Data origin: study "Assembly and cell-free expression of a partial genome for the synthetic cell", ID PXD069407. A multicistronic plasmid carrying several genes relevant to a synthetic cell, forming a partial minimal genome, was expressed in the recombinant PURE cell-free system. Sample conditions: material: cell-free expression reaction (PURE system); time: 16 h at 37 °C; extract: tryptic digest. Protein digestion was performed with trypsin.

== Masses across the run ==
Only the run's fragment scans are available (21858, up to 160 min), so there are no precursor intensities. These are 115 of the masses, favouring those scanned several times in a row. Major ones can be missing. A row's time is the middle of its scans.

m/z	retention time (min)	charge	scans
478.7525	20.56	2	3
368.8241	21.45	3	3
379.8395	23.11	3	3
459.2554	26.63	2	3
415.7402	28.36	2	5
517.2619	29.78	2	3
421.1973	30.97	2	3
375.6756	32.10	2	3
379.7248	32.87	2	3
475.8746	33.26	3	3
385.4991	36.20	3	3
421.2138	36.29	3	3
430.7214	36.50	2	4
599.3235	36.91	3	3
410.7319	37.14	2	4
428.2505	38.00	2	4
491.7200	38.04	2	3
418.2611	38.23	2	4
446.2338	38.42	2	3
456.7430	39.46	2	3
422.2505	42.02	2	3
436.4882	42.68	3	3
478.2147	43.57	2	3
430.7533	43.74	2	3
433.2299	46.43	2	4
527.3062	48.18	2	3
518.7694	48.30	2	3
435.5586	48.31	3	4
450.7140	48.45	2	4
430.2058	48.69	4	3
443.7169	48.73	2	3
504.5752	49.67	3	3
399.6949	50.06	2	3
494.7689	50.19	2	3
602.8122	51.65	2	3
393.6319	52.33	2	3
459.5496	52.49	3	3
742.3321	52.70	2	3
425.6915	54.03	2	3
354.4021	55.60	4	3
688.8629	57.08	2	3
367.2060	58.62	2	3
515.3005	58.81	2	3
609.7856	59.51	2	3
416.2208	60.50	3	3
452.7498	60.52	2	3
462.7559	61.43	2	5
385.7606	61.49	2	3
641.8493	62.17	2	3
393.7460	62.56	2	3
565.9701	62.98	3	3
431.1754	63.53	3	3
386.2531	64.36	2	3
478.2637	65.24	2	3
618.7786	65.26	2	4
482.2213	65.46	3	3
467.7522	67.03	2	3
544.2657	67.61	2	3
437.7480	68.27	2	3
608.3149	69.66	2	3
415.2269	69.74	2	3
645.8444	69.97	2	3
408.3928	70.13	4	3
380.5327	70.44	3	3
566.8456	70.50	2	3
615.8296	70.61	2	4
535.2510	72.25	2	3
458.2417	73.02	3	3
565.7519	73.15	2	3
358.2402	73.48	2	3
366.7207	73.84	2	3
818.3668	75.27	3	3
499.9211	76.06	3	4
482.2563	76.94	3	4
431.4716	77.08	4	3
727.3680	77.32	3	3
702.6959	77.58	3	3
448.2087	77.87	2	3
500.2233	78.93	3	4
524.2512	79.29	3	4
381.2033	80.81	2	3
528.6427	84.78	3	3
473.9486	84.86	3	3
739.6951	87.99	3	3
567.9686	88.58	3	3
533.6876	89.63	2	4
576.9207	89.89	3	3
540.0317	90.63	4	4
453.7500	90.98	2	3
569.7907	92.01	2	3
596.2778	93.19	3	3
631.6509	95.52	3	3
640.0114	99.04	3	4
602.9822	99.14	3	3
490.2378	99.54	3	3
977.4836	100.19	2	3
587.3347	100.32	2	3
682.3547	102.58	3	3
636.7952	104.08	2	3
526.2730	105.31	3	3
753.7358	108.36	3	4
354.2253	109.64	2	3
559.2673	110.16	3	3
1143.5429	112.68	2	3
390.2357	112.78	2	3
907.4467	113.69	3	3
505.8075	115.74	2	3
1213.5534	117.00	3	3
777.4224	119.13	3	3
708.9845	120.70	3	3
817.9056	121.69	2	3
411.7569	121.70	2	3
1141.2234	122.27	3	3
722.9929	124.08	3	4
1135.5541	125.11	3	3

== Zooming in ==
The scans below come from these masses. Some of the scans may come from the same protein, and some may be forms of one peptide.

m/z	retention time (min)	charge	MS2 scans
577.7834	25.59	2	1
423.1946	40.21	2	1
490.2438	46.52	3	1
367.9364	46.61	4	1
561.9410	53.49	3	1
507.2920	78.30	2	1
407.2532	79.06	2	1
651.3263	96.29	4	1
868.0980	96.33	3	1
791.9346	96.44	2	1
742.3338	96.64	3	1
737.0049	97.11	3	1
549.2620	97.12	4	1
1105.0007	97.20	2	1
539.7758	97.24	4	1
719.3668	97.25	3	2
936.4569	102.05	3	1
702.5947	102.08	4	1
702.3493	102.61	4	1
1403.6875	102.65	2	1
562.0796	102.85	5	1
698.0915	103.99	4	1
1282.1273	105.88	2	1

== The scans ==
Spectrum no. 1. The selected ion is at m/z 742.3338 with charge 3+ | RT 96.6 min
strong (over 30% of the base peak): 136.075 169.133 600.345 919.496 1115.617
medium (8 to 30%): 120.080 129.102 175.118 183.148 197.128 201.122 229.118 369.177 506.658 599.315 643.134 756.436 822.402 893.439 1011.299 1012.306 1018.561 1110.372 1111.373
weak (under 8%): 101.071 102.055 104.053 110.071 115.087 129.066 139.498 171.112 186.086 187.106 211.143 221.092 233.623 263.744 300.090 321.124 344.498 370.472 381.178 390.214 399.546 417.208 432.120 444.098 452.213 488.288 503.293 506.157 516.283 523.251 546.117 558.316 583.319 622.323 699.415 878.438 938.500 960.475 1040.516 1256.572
Peak annotations: 175.118 y1; 390.214 y3; 503.293 y4; 600.345 y5; 699.415 y6; 756.436 y7; 919.496 y8; 1018.561 y9; 1115.617 y10; 558.316 y10^2; 643.134 b5; 1011.299 b9; 1110.372 b10; 583.319 y5-NH3; 169.133 internal-VP-CO; 183.148 internal-PI-CO; 197.128 internal-VP; 211.143 internal-PI; 221.092 internal-YG; 369.177 internal-PGVD; 516.283 internal-PVYGV; 101.071 Imm-Q; 104.053 Imm-M; 136.075 Imm-Y; 1012.306 b9+i; 1111.373 b10+i
Peptide matches:
1. M[Oxidation]AQENPGVDVPVYGVPINTR with an iron(III) ion in place of three protons (+52.911 Da); the site is not settled (0.80)
2. MAQENP[Oxidation]GVDVPVYGVPINTR + an iron(III) ion in place of three protons (+52.911 Da) (site open) (0.10)

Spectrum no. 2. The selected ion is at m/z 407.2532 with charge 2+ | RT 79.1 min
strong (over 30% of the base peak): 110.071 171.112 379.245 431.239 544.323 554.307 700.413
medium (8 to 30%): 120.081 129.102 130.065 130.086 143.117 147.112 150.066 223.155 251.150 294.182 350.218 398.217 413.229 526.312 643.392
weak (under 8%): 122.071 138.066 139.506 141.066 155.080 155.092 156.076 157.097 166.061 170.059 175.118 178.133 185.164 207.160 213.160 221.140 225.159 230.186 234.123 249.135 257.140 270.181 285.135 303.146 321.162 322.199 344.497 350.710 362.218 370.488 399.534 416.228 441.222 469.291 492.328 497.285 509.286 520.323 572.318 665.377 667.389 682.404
Peak annotations: 147.112 y1; 294.182 y2; 431.239 y3; 544.323 y4; 643.392 y5; 322.199 y5^2; 700.413 y6; 350.710 y6^2; 171.112 b2; 270.181 b3; 520.323 b5; 667.389 b6; 129.102 y1-H2O; 130.086 y1-NH3; 413.229 y3-H2O; 526.312 y4-H2O; 143.117 a2; 492.328 a5; 157.097 internal-GV; 185.164 internal-VL-CO; 213.160 internal-VL; 223.155 internal-LH-CO; 251.150 internal-LH; 257.140 internal-HF-CO; 285.135 internal-HF; 350.218 internal-VLH; 398.217 internal-LHF; 497.285 internal-VLHF; 110.071 Imm-H; 120.081 Imm-F
Peptide matches:
1. LGVLHFK (0.99)

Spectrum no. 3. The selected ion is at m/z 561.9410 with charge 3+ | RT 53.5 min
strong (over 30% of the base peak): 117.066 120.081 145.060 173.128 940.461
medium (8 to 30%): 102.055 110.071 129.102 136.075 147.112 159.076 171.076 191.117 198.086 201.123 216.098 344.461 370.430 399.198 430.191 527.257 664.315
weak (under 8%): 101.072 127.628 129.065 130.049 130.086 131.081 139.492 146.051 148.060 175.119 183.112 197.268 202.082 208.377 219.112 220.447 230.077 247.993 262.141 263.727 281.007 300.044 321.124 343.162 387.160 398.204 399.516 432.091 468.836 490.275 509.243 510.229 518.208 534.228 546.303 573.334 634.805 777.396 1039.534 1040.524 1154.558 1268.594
Peak annotations: 147.112 y1; 262.141 y2; 399.198 y3; 527.257 y4; 664.315 y5; 777.396 y6; 940.461 y7; 1039.534 y8; 1154.558 y9; 1268.594 y10; 634.805 y10^2; 145.060 b2; 216.098 b3; 129.102 y1-H2O; 130.086 y1-NH3; 509.243 y4-H2O; 510.229 y4-NH3; 198.086 b3-H2O; 398.204 b5-H2O; 117.066 a2; 129.065 internal-GA; 131.081 internal-AS-CO; 159.076 internal-AS; 173.128 internal-SL-CO; 183.112 internal-SL-H2O; 201.123 internal-SL; 202.082 internal-ND-CO; 230.077 internal-ND; 343.162 internal-LND; 430.191 internal-SLND; 518.208 internal-HQHD; 101.072 Imm-Q; 110.071 Imm-H; 136.075 Imm-Y
Peptide matches:
1. SGASLNDVYLHQHDK (0.99)

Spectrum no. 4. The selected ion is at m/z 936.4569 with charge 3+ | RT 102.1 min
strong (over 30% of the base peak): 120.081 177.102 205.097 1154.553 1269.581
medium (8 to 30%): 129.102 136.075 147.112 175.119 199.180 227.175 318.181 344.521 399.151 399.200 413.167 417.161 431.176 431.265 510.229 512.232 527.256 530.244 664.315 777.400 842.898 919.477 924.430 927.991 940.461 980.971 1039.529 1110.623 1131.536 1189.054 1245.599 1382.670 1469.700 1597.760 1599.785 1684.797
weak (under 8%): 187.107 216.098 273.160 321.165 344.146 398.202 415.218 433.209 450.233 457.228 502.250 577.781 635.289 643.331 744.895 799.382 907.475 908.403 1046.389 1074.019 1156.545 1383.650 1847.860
Against scan 3, this peptide measures about 1123.55 Da heavier. Shared peaks include that scan's y1, y3, y4, y5, y6, y7, y8 and y9.
Peak annotations: 147.112 y1; 399.200 y3; 527.256 y4; 664.315 y5; 777.400 y6; 940.461 y7; 1039.529 y8; 1154.553 y9; 577.781 y9^2; 1269.581 y10; 635.289 y10^2; 1382.670 y11; 1469.700 y12; 1597.760 y14; 799.382 y14^2; 1684.797 y15; 842.898 y15^2; 1847.860 y16; 924.430 y16^2; 980.971 y17^2; 1074.019 y19^2; 1131.536 y20^2; 1189.054 y21^2; 1245.599 y22^2; 205.097 b2; 318.181 b3; 431.265 b4; 129.102 y1-H2O; 510.229 y4-NH3; 177.102 a2; 187.107 internal-SV; 199.180 internal-II-CO; 216.098 internal-SGA; 227.175 internal-II; 344.146 internal-IDD; 415.218 internal-DSVL; 417.161 internal-DDSV; 431.176 internal-IDDS; 457.228 internal-IIDD; 120.081 Imm-F; 136.075 Imm-Y
Peptide matches:
1. GFIIDDSVLYSGASLN[Deamidated]DVYLHQHDK (0.99)

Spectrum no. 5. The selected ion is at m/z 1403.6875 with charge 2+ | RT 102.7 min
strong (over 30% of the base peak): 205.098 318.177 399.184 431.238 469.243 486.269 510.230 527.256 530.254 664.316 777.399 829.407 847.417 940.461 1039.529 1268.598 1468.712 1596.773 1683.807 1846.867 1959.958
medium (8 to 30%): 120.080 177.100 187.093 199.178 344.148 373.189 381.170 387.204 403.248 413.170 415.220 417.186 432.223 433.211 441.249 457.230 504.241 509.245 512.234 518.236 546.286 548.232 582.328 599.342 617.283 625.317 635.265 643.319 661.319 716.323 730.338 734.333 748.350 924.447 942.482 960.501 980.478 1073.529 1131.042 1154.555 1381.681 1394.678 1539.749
Against scan 4, the neutral mass is about 0.99 Da lighter. Shared peaks include that scan's b2, b3, y4, y5, y6, y7, y8 and y9. Shifted by that mass: that scan's y10 to 1268.598, y11 to 1381.681, y12 to 1468.712, y14 to 1596.773, y15 to 1683.807.
Peak annotations: 527.256 y4; 664.316 y5; 777.399 y6; 940.461 y7; 1039.529 y8; 1154.555 y9; 1268.598 y10; 1381.681 y11; 1468.712 y12; 1539.749 y13; 1596.773 y14; 1683.807 y15; 1846.867 y16; 1959.958 y17; 980.478 y17^2; 1073.529 y19^2; 1131.042 y20^2; 205.098 b2; 318.177 b3; 546.286 b5; 661.319 b6; 748.350 b7; 847.417 b8; 960.501 b9; 509.245 y4-H2O; 510.230 y4-NH3; 730.338 b7-H2O; 829.407 b8-H2O; 942.482 b9-H2O; 177.100 a2; 1394.678 precursor-H2O^2; 415.220 internal-DSVL; 457.230 internal-IIDD; 120.080 Imm-F
Peptide matches:
1. GFIIDDSVLYSGASLNDVYLHQHDK (0.99)

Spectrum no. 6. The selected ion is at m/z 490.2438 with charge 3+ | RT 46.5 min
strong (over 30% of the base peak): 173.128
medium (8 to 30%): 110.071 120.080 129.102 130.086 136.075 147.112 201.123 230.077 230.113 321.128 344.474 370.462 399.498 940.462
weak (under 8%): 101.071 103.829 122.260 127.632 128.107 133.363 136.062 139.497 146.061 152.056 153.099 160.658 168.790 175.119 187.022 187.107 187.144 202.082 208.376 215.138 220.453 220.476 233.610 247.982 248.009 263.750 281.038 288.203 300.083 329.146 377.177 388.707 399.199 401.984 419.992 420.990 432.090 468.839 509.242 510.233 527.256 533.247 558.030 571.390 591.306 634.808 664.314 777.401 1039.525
Compared with scan 3, the neutral mass is about 215.09 Da lighter. Shared peaks include that scan's y1, y3, y4, y5, y6, y7, y8 and y10^2.
Peak annotations: 147.112 y1; 399.199 y3; 527.256 y4; 664.314 y5; 777.401 y6; 940.462 y7; 1039.525 y8; 634.808 y10^2; 201.123 b2; 129.102 y1-H2O; 130.086 y1-NH3; 509.242 y4-H2O; 510.233 y4-NH3; 173.128 a2; 202.082 internal-ND-CO; 230.077 internal-ND; 329.146 internal-NDV; 101.071 Imm-Q; 110.071 Imm-H; 136.075 Imm-Y
Peptide matches:
1. SLNDVYLHQHDK (0.99)

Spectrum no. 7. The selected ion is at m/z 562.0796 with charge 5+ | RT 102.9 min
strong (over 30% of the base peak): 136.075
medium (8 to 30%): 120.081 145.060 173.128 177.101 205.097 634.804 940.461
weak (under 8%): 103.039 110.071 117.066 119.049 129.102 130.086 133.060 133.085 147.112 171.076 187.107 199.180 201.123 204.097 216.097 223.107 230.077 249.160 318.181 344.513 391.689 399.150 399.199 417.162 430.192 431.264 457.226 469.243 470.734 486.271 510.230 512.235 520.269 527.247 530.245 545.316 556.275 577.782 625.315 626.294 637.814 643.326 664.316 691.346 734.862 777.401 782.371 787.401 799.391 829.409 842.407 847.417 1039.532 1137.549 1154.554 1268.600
The same neutral mass as scan 5, at another charge and at about the same time. The peaks in common include scan 5's b3, b8, y5, y6, y7, y8, y9 and y10.
Peak annotations: 147.112 y1; 399.199 y3; 664.316 y5; 777.401 y6; 940.461 y7; 470.734 y7^2; 1039.532 y8; 520.269 y8^2; 1154.554 y9; 577.782 y9^2; 1268.600 y10; 634.804 y10^2; 691.346 y11^2; 734.862 y12^2; 842.407 y15^2; 205.097 b2; 318.181 b3; 431.264 b4; 847.417 b8; 129.102 y1-H2O; 130.086 y1-NH3; 510.230 y4-NH3; 626.294 y10-NH3^2; 829.409 b8-H2O; 177.101 a2; 117.066 internal-SG-CO; 145.060 internal-SG; 173.128 internal-SL-CO; 187.107 internal-SV; 201.123 internal-SL; 216.097 internal-SGA; 230.077 internal-ND; 417.162 internal-DDSV; 430.192 internal-SLND; 457.226 internal-IIDD; 110.071 Imm-H; 120.081 Imm-F; 136.075 Imm-Y
Peptide matches:
1. GFIIDDSVLYSGASLNDVYLHQHDK (0.99)

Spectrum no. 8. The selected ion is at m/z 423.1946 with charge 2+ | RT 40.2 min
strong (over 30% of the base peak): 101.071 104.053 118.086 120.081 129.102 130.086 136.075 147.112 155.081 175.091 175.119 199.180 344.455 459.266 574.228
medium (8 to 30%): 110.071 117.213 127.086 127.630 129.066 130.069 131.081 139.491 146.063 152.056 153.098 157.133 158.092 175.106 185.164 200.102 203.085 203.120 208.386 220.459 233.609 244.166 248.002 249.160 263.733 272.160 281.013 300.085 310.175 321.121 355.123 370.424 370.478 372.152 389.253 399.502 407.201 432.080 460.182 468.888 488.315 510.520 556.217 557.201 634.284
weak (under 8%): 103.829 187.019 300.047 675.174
Peak annotations: 118.086 y1; 175.106 y2; 272.160 y3; 203.085 b2; 460.182 b4; 574.228 b5; 556.217 b5-H2O; 557.201 b5-NH3; 175.091 a2; 372.152 internal-QEN; 101.071 Imm-Q; 104.053 Imm-M
Peptide matches:
1. MAQENPGV (0.98)

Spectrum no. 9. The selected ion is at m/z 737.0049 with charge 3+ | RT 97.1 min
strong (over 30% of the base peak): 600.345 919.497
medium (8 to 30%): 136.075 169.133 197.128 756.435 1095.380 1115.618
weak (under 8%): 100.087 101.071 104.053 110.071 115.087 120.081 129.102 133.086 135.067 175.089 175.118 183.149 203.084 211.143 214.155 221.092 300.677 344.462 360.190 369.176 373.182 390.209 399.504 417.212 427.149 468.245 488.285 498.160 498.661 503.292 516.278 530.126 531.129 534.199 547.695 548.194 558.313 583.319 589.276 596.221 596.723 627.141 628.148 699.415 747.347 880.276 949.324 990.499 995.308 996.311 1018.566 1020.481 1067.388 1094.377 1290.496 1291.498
Peak annotations: 175.118 y1; 390.209 y3; 503.292 y4; 600.345 y5; 300.677 y5^2; 699.415 y6; 756.435 y7; 919.497 y8; 1018.566 y9; 1115.618 y10; 558.313 y10^2; 203.084 b2; 627.141 b5; 880.276 b8; 995.308 b9; 1094.377 b10; 1290.496 b12; 373.182 y3-NH3; 583.319 y5-NH3; 175.089 a2; 169.133 internal-VP-CO; 183.149 internal-PI-CO; 197.128 internal-VP; 211.143 internal-PI; 221.092 internal-YG; 360.190 internal-PVY; 369.176 internal-PGVD; 417.212 internal-PVYG; 468.245 internal-PGVDV; 516.278 internal-PVYGV; 101.071 Imm-Q; 104.053 Imm-M; 136.075 Imm-Y; 1291.498 b12+i
Peptide matches:
1. MAQENPGVDVPVYGVPINTR, carrying an iron(III) ion in place of three protons (+52.911 Da) at an undetermined site (0.90)

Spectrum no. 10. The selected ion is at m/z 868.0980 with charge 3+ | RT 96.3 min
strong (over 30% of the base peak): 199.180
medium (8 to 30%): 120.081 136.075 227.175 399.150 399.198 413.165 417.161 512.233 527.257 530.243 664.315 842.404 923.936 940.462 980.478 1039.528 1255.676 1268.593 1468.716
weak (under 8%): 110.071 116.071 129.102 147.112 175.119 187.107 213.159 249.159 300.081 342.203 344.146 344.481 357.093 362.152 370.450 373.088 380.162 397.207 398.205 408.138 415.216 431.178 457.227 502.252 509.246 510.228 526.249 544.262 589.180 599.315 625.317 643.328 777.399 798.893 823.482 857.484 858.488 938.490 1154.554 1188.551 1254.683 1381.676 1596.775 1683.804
Relative to scan 5, the neutral mass is about 204.09 Da lighter. Recurring here: scan 5's y8, y9, y10, y11, y12, y14, y15 and y17^2. Moved by the same mass: that scan's b5 to 342.203 (b3 here), b6 to 457.227 (b4 here), b7 to 544.262 (b5 here), b8 to 643.328 (b6 here).
Peak annotations: 147.112 y1; 399.198 y3; 527.257 y4; 664.315 y5; 777.399 y6; 940.462 y7; 1039.528 y8; 1154.554 y9; 1268.593 y10; 1381.676 y11; 1468.716 y12; 1596.775 y14; 798.893 y14^2; 1683.804 y15; 842.404 y15^2; 923.936 y16^2; 980.478 y17^2; 1188.551 y21^2; 227.175 b2; 342.203 b3; 457.227 b4; 544.262 b5; 643.328 b6; 129.102 y1-H2O; 509.246 y4-H2O; 510.228 y4-NH3; 526.249 b5-H2O; 625.317 b6-H2O; 199.180 a2; 187.107 internal-SV; 213.159 internal-VL; 344.146 internal-IDD; 415.216 internal-DSVL; 417.161 internal-DDSV; 431.178 internal-IDDS; 110.071 Imm-H; 136.075 Imm-Y
Peptide matches:
1. IIDDSVLYSGASLNDVYLHQHDK (0.99)

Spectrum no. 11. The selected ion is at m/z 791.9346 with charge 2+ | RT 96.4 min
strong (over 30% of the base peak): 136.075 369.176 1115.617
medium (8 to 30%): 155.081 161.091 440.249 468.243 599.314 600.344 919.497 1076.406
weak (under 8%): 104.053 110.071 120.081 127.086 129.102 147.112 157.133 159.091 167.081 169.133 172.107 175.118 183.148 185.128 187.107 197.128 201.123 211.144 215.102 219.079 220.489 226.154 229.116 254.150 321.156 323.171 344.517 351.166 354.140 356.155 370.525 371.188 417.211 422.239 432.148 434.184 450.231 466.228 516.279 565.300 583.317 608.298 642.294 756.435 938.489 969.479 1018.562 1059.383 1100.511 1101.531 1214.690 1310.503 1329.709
Relative to scan 9, the neutral mass is about 626.14 Da lighter. The peaks in common include that scan's y1, y5, y7, y8, y9 and y10. Moved by the same mass: scan 9's b9 to 369.176 (b4 here), b10 to 468.243 (b5 here).
Peak annotations: 175.118 y1; 600.344 y5; 756.435 y7; 919.497 y8; 1018.562 y9; 1115.617 y10; 1214.690 y11; 1329.709 y12; 155.081 b2; 254.150 b3; 369.176 b4; 468.243 b5; 565.300 b6; 583.317 y5-NH3; 351.166 b4-H2O; 450.231 b5-H2O; 127.086 a2; 226.154 a3; 440.249 a5; 169.133 internal-VP-CO; 183.148 internal-PI-CO; 187.107 internal-VD-CO; 197.128 internal-VP; 211.144 internal-PI; 215.102 internal-VD; 417.211 internal-PVYG; 516.279 internal-PVYGV; 136.075 Imm-Y
Peptide matches:
1. PGVDVPVYGVPINTR (0.99)

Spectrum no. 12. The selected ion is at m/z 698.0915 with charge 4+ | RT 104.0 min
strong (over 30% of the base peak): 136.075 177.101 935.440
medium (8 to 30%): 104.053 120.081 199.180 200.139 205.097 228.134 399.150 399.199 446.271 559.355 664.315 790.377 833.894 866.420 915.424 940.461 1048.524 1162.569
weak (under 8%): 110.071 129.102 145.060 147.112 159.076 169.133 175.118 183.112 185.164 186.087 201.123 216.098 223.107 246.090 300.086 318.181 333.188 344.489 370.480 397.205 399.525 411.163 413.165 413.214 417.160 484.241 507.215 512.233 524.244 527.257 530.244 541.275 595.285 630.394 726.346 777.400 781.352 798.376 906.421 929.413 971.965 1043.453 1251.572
Relative to scan 5, the neutral mass is about 17.02 Da lighter. The peaks in common include that scan's b2, b3, y4, y5, y6 and y7. Moved by the same mass, divided by the ion's charge: that scan's y10 to 1251.572, y17^2 to 971.965.
Peak annotations: 147.112 y1; 399.199 y3; 527.257 y4; 664.315 y5; 777.400 y6; 940.461 y7; 1251.572 y10; 726.346 y12^2; 790.377 y14^2; 833.894 y15^2; 915.424 y16^2; 971.965 y17^2; 205.097 b2; 318.181 b3; 129.102 y1-H2O; 906.421 y16-H2O^2; 177.101 a2; 216.098 internal-SGA; 413.165 internal-SLN[Ammonia-loss]D; 417.160 internal-DDSV; 110.071 Imm-H; 120.081 Imm-F; 136.075 Imm-Y
Peptide matches:
1. GFIIDDSVLYSGASLN[Ammonia-loss]DVYLHQHDK (0.70)

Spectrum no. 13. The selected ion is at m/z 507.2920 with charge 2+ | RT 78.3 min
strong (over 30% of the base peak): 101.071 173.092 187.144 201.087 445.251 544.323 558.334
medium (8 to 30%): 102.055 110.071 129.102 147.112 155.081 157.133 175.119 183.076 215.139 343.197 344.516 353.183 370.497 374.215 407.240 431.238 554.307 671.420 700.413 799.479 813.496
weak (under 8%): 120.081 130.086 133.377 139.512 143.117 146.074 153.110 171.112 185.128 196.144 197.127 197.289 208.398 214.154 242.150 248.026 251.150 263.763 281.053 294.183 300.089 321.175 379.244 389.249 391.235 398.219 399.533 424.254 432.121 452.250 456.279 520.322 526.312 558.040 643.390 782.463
Relative to scan 2, this peptide measures about 200.08 Da heavier. Shared peaks include that scan's y1, y2, y3, y4, y5 and y6.
Peak annotations: 147.112 y1; 294.183 y2; 431.238 y3; 544.323 y4; 643.390 y5; 700.413 y6; 813.496 y7; 201.087 b2; 129.102 y1-H2O; 130.086 y1-NH3; 526.312 y4-H2O; 183.076 b2-H2O; 353.183 b4-H2O; 452.250 b5-H2O; 102.055 a1; 173.092 a2; 242.150 internal-ALG; 398.219 internal-LHF; 407.240 internal-GVLH; 110.071 Imm-H; 120.081 Imm-F
Peptide matches:
1. EALGVLHFK (0.99)
Apparently also in the isolation window: TLQLLAAGAR (2+), giving 175.119 y1; 215.139 b2; 343.197 b3; 374.215 y4; 445.251 y5; 456.279 b4; 558.334 y6; 671.420 y7; 799.479 y8

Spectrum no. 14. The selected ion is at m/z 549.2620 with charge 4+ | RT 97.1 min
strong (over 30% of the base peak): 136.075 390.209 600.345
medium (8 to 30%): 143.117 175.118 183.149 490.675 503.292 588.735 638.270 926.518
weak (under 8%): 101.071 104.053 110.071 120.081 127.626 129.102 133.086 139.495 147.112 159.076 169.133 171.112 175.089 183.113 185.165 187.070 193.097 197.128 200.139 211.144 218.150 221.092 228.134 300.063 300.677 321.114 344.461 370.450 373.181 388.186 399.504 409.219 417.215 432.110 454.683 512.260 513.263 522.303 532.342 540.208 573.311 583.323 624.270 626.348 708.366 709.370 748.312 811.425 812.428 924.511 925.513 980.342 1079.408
Peak annotations: 175.118 y1; 390.209 y3; 503.292 y4; 600.345 y5; 300.677 y5^2; 980.342 b9; 1079.408 b10; 373.181 y3-NH3; 583.323 y5-NH3; 175.089 a2; 169.133 internal-VP-CO; 183.149 internal-PI-CO; 193.097 internal-YG-CO; 197.128 internal-VP; 200.139 internal-IN-CO; 211.144 internal-PI; 221.092 internal-YG; 228.134 internal-IN; 417.215 internal-PVYG; 101.071 Imm-Q; 104.053 Imm-M; 136.075 Imm-Y
Peptide matches:
1. MAQENPGVDVPVYGVPINTR + a calcium ion in place of two protons (+37.947 Da) (site open) (0.40)

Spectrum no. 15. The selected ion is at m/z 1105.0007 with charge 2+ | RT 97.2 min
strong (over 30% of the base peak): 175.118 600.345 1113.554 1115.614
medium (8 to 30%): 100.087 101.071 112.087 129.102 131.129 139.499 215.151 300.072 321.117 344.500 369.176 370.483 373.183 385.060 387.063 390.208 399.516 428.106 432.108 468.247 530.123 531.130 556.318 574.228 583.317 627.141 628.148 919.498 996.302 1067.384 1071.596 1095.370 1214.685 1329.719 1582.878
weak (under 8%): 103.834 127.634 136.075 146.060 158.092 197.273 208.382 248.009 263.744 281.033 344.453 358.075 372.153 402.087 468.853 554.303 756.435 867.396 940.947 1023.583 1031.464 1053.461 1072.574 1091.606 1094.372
Peak annotations: 175.118 y1; 390.208 y3; 600.345 y5; 756.435 y7; 919.498 y8; 1115.614 y10; 1214.685 y11; 1329.719 y12; 1582.878 y15; 627.141 b5; 1094.372 b10; 158.092 y1-NH3; 373.183 y3-NH3; 583.317 y5-NH3; 369.176 internal-PGVD; 468.247 internal-PGVDV; 101.071 Imm-Q; 112.087 Imm-R-NH3; 136.075 Imm-Y
Peptide matches:
1. MAQENPGVDVPVYGVPINTR + an iron(III) ion in place of three protons (+52.911 Da) (site open) (0.40)

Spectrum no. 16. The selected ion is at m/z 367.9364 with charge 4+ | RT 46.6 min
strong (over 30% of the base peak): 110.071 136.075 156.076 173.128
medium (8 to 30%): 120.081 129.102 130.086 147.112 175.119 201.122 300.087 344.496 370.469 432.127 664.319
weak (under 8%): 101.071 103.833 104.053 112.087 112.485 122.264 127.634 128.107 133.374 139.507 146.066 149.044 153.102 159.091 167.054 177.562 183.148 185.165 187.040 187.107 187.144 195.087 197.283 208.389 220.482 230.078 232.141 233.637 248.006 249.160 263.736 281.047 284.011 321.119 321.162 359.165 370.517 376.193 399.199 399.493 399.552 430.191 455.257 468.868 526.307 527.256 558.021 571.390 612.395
The same neutral mass as scan 6, in a different charge state and at about the same time. Recurring here: scan 6's b2, y1, y3, y4 and y5.
Peak annotations: 147.112 y1; 399.199 y3; 527.256 y4; 664.319 y5; 201.122 b2; 430.191 b4; 129.102 y1-H2O; 130.086 y1-NH3; 173.128 a2; 101.071 Imm-Q; 110.071 Imm-H; 136.075 Imm-Y
Peptide matches:
1. SLNDVYLHQHDK (0.99)

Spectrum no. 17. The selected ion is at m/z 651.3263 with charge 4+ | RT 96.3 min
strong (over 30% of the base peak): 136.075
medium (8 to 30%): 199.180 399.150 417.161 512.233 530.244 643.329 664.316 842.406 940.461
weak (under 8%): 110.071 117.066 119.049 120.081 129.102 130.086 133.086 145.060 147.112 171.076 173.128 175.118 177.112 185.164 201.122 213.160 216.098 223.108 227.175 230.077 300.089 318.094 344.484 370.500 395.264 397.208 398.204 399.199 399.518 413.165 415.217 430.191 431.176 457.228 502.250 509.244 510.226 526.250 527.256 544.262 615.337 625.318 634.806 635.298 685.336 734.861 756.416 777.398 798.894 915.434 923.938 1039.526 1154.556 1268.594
Same neutral mass as scan 10, at another charge and at about the same time. Recurring here: scan 10's y6, y7, y8, y9, y10, y14^2, y15^2 and y16^2.
Peak annotations: 147.112 y1; 399.199 y3; 527.256 y4; 664.316 y5; 777.398 y6; 940.461 y7; 1039.526 y8; 1154.556 y9; 1268.594 y10; 634.806 y10^2; 734.861 y12^2; 798.894 y14^2; 842.406 y15^2; 923.938 y16^2; 227.175 b2; 457.228 b4; 544.262 b5; 643.329 b6; 756.416 b7; 129.102 y1-H2O; 130.086 y1-NH3; 509.244 y4-H2O; 510.226 y4-NH3; 526.250 b5-H2O; 625.318 b6-H2O; 199.180 a2; 615.337 a6; 117.066 internal-SG-CO; 145.060 internal-SG; 173.128 internal-SL-CO; 185.164 internal-VL-CO; 201.122 internal-SL; 213.160 internal-VL; 216.098 internal-SGA; 230.077 internal-ND; 318.094 internal-DDS; 415.217 internal-DSVL; 417.161 internal-DDSV; 430.191 internal-SLND; 431.176 internal-IDDS; 110.071 Imm-H; 136.075 Imm-Y
Peptide matches:
1. IIDDSVLYSGASLNDVYLHQHDK (0.99)

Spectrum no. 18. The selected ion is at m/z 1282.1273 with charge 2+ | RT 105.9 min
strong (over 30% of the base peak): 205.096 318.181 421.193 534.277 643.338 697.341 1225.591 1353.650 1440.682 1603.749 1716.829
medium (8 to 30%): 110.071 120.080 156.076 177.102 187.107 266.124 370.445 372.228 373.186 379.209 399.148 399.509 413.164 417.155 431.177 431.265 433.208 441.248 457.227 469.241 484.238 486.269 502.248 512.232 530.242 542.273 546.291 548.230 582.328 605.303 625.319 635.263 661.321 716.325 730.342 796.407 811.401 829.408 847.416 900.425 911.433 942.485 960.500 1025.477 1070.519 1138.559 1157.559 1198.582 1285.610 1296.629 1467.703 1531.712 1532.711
Against scan 5, this peptide measures about 243.12 Da lighter. Recurring here: that scan's b2, b3, b5, b6, b8 and b9. Moved by the same mass: scan 5's y5 to 421.193 (y3 here), y6 to 534.277 (y4 here), y7 to 697.341 (y5 here), y8 to 796.407 (y6 here), y9 to 911.433 (y7 here).
Peak annotations: 156.076 y1; 421.193 y3; 534.277 y4; 697.341 y5; 796.407 y6; 911.433 y7; 1025.477 y8; 1138.559 y9; 1225.591 y10; 1296.629 y11; 1353.650 y12; 1440.682 y13; 1603.749 y14; 1716.829 y15; 205.096 b2; 318.181 b3; 431.265 b4; 546.291 b5; 661.321 b6; 847.416 b8; 960.500 b9; 266.124 y2-H2O; 730.342 b7-H2O; 829.408 b8-H2O; 942.485 b9-H2O; 177.102 a2; 187.107 internal-SV; 379.209 internal-LHQ; 431.177 internal-IDDS; 457.227 internal-IIDD; 542.273 internal-YLHQ; 110.071 Imm-H; 120.080 Imm-F
Peptide matches:
1. GFIIDDSVLYSGASLNDVYLHQH (0.99)

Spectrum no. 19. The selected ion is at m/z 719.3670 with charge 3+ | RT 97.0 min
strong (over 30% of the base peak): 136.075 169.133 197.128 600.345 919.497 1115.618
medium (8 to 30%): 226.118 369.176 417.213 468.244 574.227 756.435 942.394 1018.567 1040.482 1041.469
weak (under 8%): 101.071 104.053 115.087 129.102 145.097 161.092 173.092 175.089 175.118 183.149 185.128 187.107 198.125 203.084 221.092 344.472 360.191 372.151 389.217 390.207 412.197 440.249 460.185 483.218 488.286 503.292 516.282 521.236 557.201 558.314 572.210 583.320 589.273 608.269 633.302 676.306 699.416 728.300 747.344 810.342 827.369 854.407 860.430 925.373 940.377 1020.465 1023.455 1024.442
Relative to scan 9, this peptide measures about 52.91 Da lighter. Shared peaks include that scan's y4, y5, y6, y7, y8, y9, y10 and y10^2. Moved by the same mass: scan 9's b5 to 574.227, b8 to 827.369, b9 to 942.394, b10 to 1041.469.
Peak annotations: 175.118 y1; 390.207 y3; 503.292 y4; 600.345 y5; 699.416 y6; 756.435 y7; 919.497 y8; 1018.567 y9; 1115.618 y10; 558.314 y10^2; 203.084 b2; 460.185 b4; 574.227 b5; 728.300 b7; 827.369 b8; 942.394 b9; 1041.469 b10; 583.320 y5-NH3; 557.201 b5-NH3; 810.342 b8-NH3; 925.373 b9-NH3; 1023.455 b10-H2O; 1024.442 b10-NH3; 175.089 a2; 169.133 internal-VP-CO; 197.128 internal-VP; 221.092 internal-YG; 360.191 internal-PVY; 369.176 internal-PGVD; 372.151 internal-QEN; 417.213 internal-PVYG; 468.244 internal-PGVDV; 516.282 internal-PVYGV; 101.071 Imm-Q; 104.053 Imm-M; 136.075 Imm-Y
Peptide matches:
1. MAQENPGVDVPVYGVPINTR (0.99)
Apparently also in the isolation window: ATPQWFVSMDQK (2+), giving 173.092 b2; 521.236 y4; 608.269 y5; 854.407 y7; 1040.482 y8

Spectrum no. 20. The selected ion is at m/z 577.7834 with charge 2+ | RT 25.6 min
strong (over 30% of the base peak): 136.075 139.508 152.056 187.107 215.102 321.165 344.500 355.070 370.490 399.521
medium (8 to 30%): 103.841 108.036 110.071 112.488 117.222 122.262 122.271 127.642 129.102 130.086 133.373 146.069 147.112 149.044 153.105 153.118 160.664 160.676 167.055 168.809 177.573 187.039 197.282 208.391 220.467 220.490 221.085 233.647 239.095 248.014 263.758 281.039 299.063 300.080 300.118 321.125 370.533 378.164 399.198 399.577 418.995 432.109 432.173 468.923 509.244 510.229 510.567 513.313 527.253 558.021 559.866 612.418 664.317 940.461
Against scan 6, the neutral mass is about 314.16 Da lighter. The peaks in common include that scan's y1, y3, y4, y5 and y7.
Peak annotations: 147.112 y1; 399.198 y3; 527.253 y4; 664.317 y5; 940.461 y7; 215.102 b2; 378.164 b3; 129.102 y1-H2O; 130.086 y1-NH3; 509.244 y4-H2O; 510.229 y4-NH3; 187.107 a2; 110.071 Imm-H; 136.075 Imm-Y
Peptide matches:
1. DVYLHQHDK (0.99)

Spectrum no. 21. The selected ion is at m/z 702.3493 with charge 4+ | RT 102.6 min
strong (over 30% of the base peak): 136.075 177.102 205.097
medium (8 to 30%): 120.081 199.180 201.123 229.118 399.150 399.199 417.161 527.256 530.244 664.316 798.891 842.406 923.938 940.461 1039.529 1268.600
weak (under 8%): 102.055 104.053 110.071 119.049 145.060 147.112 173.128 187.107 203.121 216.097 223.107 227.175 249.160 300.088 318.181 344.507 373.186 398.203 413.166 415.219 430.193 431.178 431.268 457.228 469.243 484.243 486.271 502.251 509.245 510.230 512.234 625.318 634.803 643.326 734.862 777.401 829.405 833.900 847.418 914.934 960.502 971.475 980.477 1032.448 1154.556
Same neutral mass as scan 7, at another charge and at about the same time. Recurring here: scan 7's y6, y7, y8, y9, y10, y10^2, y12^2 and y15^2.
Peak annotations: 147.112 y1; 399.199 y3; 527.256 y4; 664.316 y5; 777.401 y6; 940.461 y7; 1039.529 y8; 1154.556 y9; 1268.600 y10; 634.803 y10^2; 734.862 y12^2; 798.891 y14^2; 842.406 y15^2; 923.938 y16^2; 980.477 y17^2; 205.097 b2; 318.181 b3; 431.268 b4; 847.418 b8; 960.502 b9; 509.245 y4-H2O; 510.230 y4-NH3; 833.900 y15-NH3^2; 914.934 y16-H2O^2; 971.475 y17-H2O^2; 829.405 b8-H2O; 177.102 a2; 145.060 internal-SG; 173.128 internal-SL-CO; 187.107 internal-SV; 199.180 internal-II-CO; 201.123 internal-SL; 216.097 internal-SGA; 227.175 internal-II; 229.118 internal-ID; 415.219 internal-DSVL; 417.161 internal-DDSV; 430.193 internal-SLND; 431.178 internal-IDDS; 457.228 internal-IIDD; 110.071 Imm-H; 120.081 Imm-F; 136.075 Imm-Y
Peptide matches:
1. GFIIDDSVLYSGASLNDVYLHQHDK (0.99)

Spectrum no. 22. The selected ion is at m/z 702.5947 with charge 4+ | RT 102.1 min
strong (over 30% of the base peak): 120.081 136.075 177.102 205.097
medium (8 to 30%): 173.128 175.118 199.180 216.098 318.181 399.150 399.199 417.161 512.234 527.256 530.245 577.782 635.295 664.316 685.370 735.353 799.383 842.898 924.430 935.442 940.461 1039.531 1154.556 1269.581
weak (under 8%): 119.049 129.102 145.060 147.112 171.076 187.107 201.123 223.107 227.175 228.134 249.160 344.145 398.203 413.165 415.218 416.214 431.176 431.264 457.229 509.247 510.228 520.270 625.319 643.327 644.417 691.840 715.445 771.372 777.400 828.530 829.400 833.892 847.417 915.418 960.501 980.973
Same neutral mass as scan 4, at another charge and at about the same time. Recurring here: that scan's y9, y9^2, y10, y10^2, y14^2, y15^2, y16^2 and y17^2.
Peak annotations: 147.112 y1; 399.199 y3; 527.256 y4; 664.316 y5; 777.400 y6; 940.461 y7; 1039.531 y8; 520.270 y8^2; 1154.556 y9; 577.782 y9^2; 1269.581 y10; 635.295 y10^2; 691.840 y11^2; 735.353 y12^2; 799.383 y14^2; 842.898 y15^2; 924.430 y16^2; 980.973 y17^2; 205.097 b2; 318.181 b3; 431.264 b4; 847.417 b8; 960.501 b9; 129.102 y1-H2O; 509.247 y4-H2O; 510.228 y4-NH3; 833.892 y15-H2O^2; 915.418 y16-H2O^2; 829.400 b8-H2O; 177.102 a2; 145.060 internal-SG; 173.128 internal-SL-CO; 187.107 internal-SV; 199.180 internal-II-CO; 201.123 internal-SL; 216.098 internal-SGA; 227.175 internal-II; 344.145 internal-IDD; 415.218 internal-DSVL; 417.161 internal-DDSV; 431.176 internal-IDDS; 457.229 internal-IIDD; 120.081 Imm-F; 136.075 Imm-Y
Peptide matches:
1. GFIIDDSVLYSGASLN[Deamidated]DVYLHQHDK (0.99)

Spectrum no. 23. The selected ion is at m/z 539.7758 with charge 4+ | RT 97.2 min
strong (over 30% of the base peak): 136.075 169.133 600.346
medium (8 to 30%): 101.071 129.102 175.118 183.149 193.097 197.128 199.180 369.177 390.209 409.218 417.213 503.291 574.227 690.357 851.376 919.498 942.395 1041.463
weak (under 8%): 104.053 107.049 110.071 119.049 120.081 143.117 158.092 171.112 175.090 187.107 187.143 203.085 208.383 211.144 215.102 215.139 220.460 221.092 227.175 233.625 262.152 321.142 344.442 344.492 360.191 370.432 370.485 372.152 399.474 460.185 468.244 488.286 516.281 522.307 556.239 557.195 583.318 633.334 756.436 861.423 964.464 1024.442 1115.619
Same neutral mass as scan 19, in a different charge state and at about the same time. Recurring here: scan 19's b10, y1, y3, y4, y5, y7, y8 and y10.
Peak annotations: 175.118 y1; 390.209 y3; 503.291 y4; 600.346 y5; 756.436 y7; 919.498 y8; 1115.619 y10; 203.085 b2; 460.185 b4; 574.227 b5; 942.395 b9; 1041.463 b10; 158.092 y1-NH3; 583.318 y5-NH3; 557.195 b5-NH3; 1024.442 b10-NH3; 175.090 a2; 169.133 internal-VP-CO; 183.149 internal-PI-CO; 187.107 internal-VD-CO; 193.097 internal-YG-CO; 197.128 internal-VP; 211.144 internal-PI; 215.102 internal-VD; 221.092 internal-YG; 360.191 internal-PVY; 369.177 internal-PGVD; 372.152 internal-QEN; 417.213 internal-PVYG; 468.244 internal-PGVDV; 516.281 internal-PVYGV; 101.071 Imm-Q; 104.053 Imm-M; 136.075 Imm-Y
Peptide matches:
1. MAQENPGVDVPVYGVPINTR (0.99)

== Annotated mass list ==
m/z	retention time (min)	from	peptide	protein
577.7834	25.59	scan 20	DVYLHQHDK	pssA
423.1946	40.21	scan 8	MAQENPGV	pssA
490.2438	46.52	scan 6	SLNDVYLHQHDK	pssA
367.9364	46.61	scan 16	SLNDVYLHQHDK	pssA
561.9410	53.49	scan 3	SGASLNDVYLHQHDK	pssA
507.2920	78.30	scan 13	EALGVLHFK	pssA
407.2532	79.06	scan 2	LGVLHFK	pssA
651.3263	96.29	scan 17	IIDDSVLYSGASLNDVYLHQHDK	pssA
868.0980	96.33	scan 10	IIDDSVLYSGASLNDVYLHQHDK	pssA
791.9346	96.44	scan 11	PGVDVPVYGVPINTR	pssA
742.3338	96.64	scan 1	M[Oxidation]AQENPGVDVPVYGVPINTR, carrying an iron(III) ion in place of three protons (+52.911 Da) at an undetermined site (site uncertain)	pssA
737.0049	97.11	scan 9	MAQENPGVDVPVYGVPINTR and an iron(III) ion in place of three protons (+52.911 Da), position not fixed by the fragments	pssA
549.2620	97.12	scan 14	MAQENPGVDVPVYGVPINTR with a calcium ion in place of two protons (+37.947 Da) (unlocalised) (only a guess)	pssA, if the peptide is right
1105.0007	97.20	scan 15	MAQENPGVDVPVYGVPINTR with an iron(III) ion in place of three protons (+52.911 Da); the site is not settled (only a guess)	pssA, if the peptide is right
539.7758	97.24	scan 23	MAQENPGVDVPVYGVPINTR	pssA
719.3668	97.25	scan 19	MAQENPGVDVPVYGVPINTR	pssA
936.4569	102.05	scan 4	GFIIDDSVLYSGASLN[Deamidated]DVYLHQHDK	pssA
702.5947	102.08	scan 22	GFIIDDSVLYSGASLN[Deamidated]DVYLHQHDK	pssA
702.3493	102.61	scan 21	GFIIDDSVLYSGASLNDVYLHQHDK	pssA
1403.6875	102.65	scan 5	GFIIDDSVLYSGASLNDVYLHQHDK	pssA
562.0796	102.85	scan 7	GFIIDDSVLYSGASLNDVYLHQHDK	pssA
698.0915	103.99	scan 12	GFIIDDSVLYSGASLN[Ammonia-loss]DVYLHQHDK (uncertain)	pssA, if the peptide is right
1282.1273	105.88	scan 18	GFIIDDSVLYSGASLNDVYLHQH	pssA

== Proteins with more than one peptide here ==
- Scans 1, 2, 3, 4, 5, 6, 7, 8, 9, 10, 11, 13, 16, 17, 18, 19, 20, 21, 22 and 23: 11 peptides of CDP-diacylglycerol--serine O-phosphatidyltransferase PssA (pssA, P23830, Escherichia coli). These scans cover residues 112-165 of its 451 residues. Scans 12, 14 and 15 may belong here too.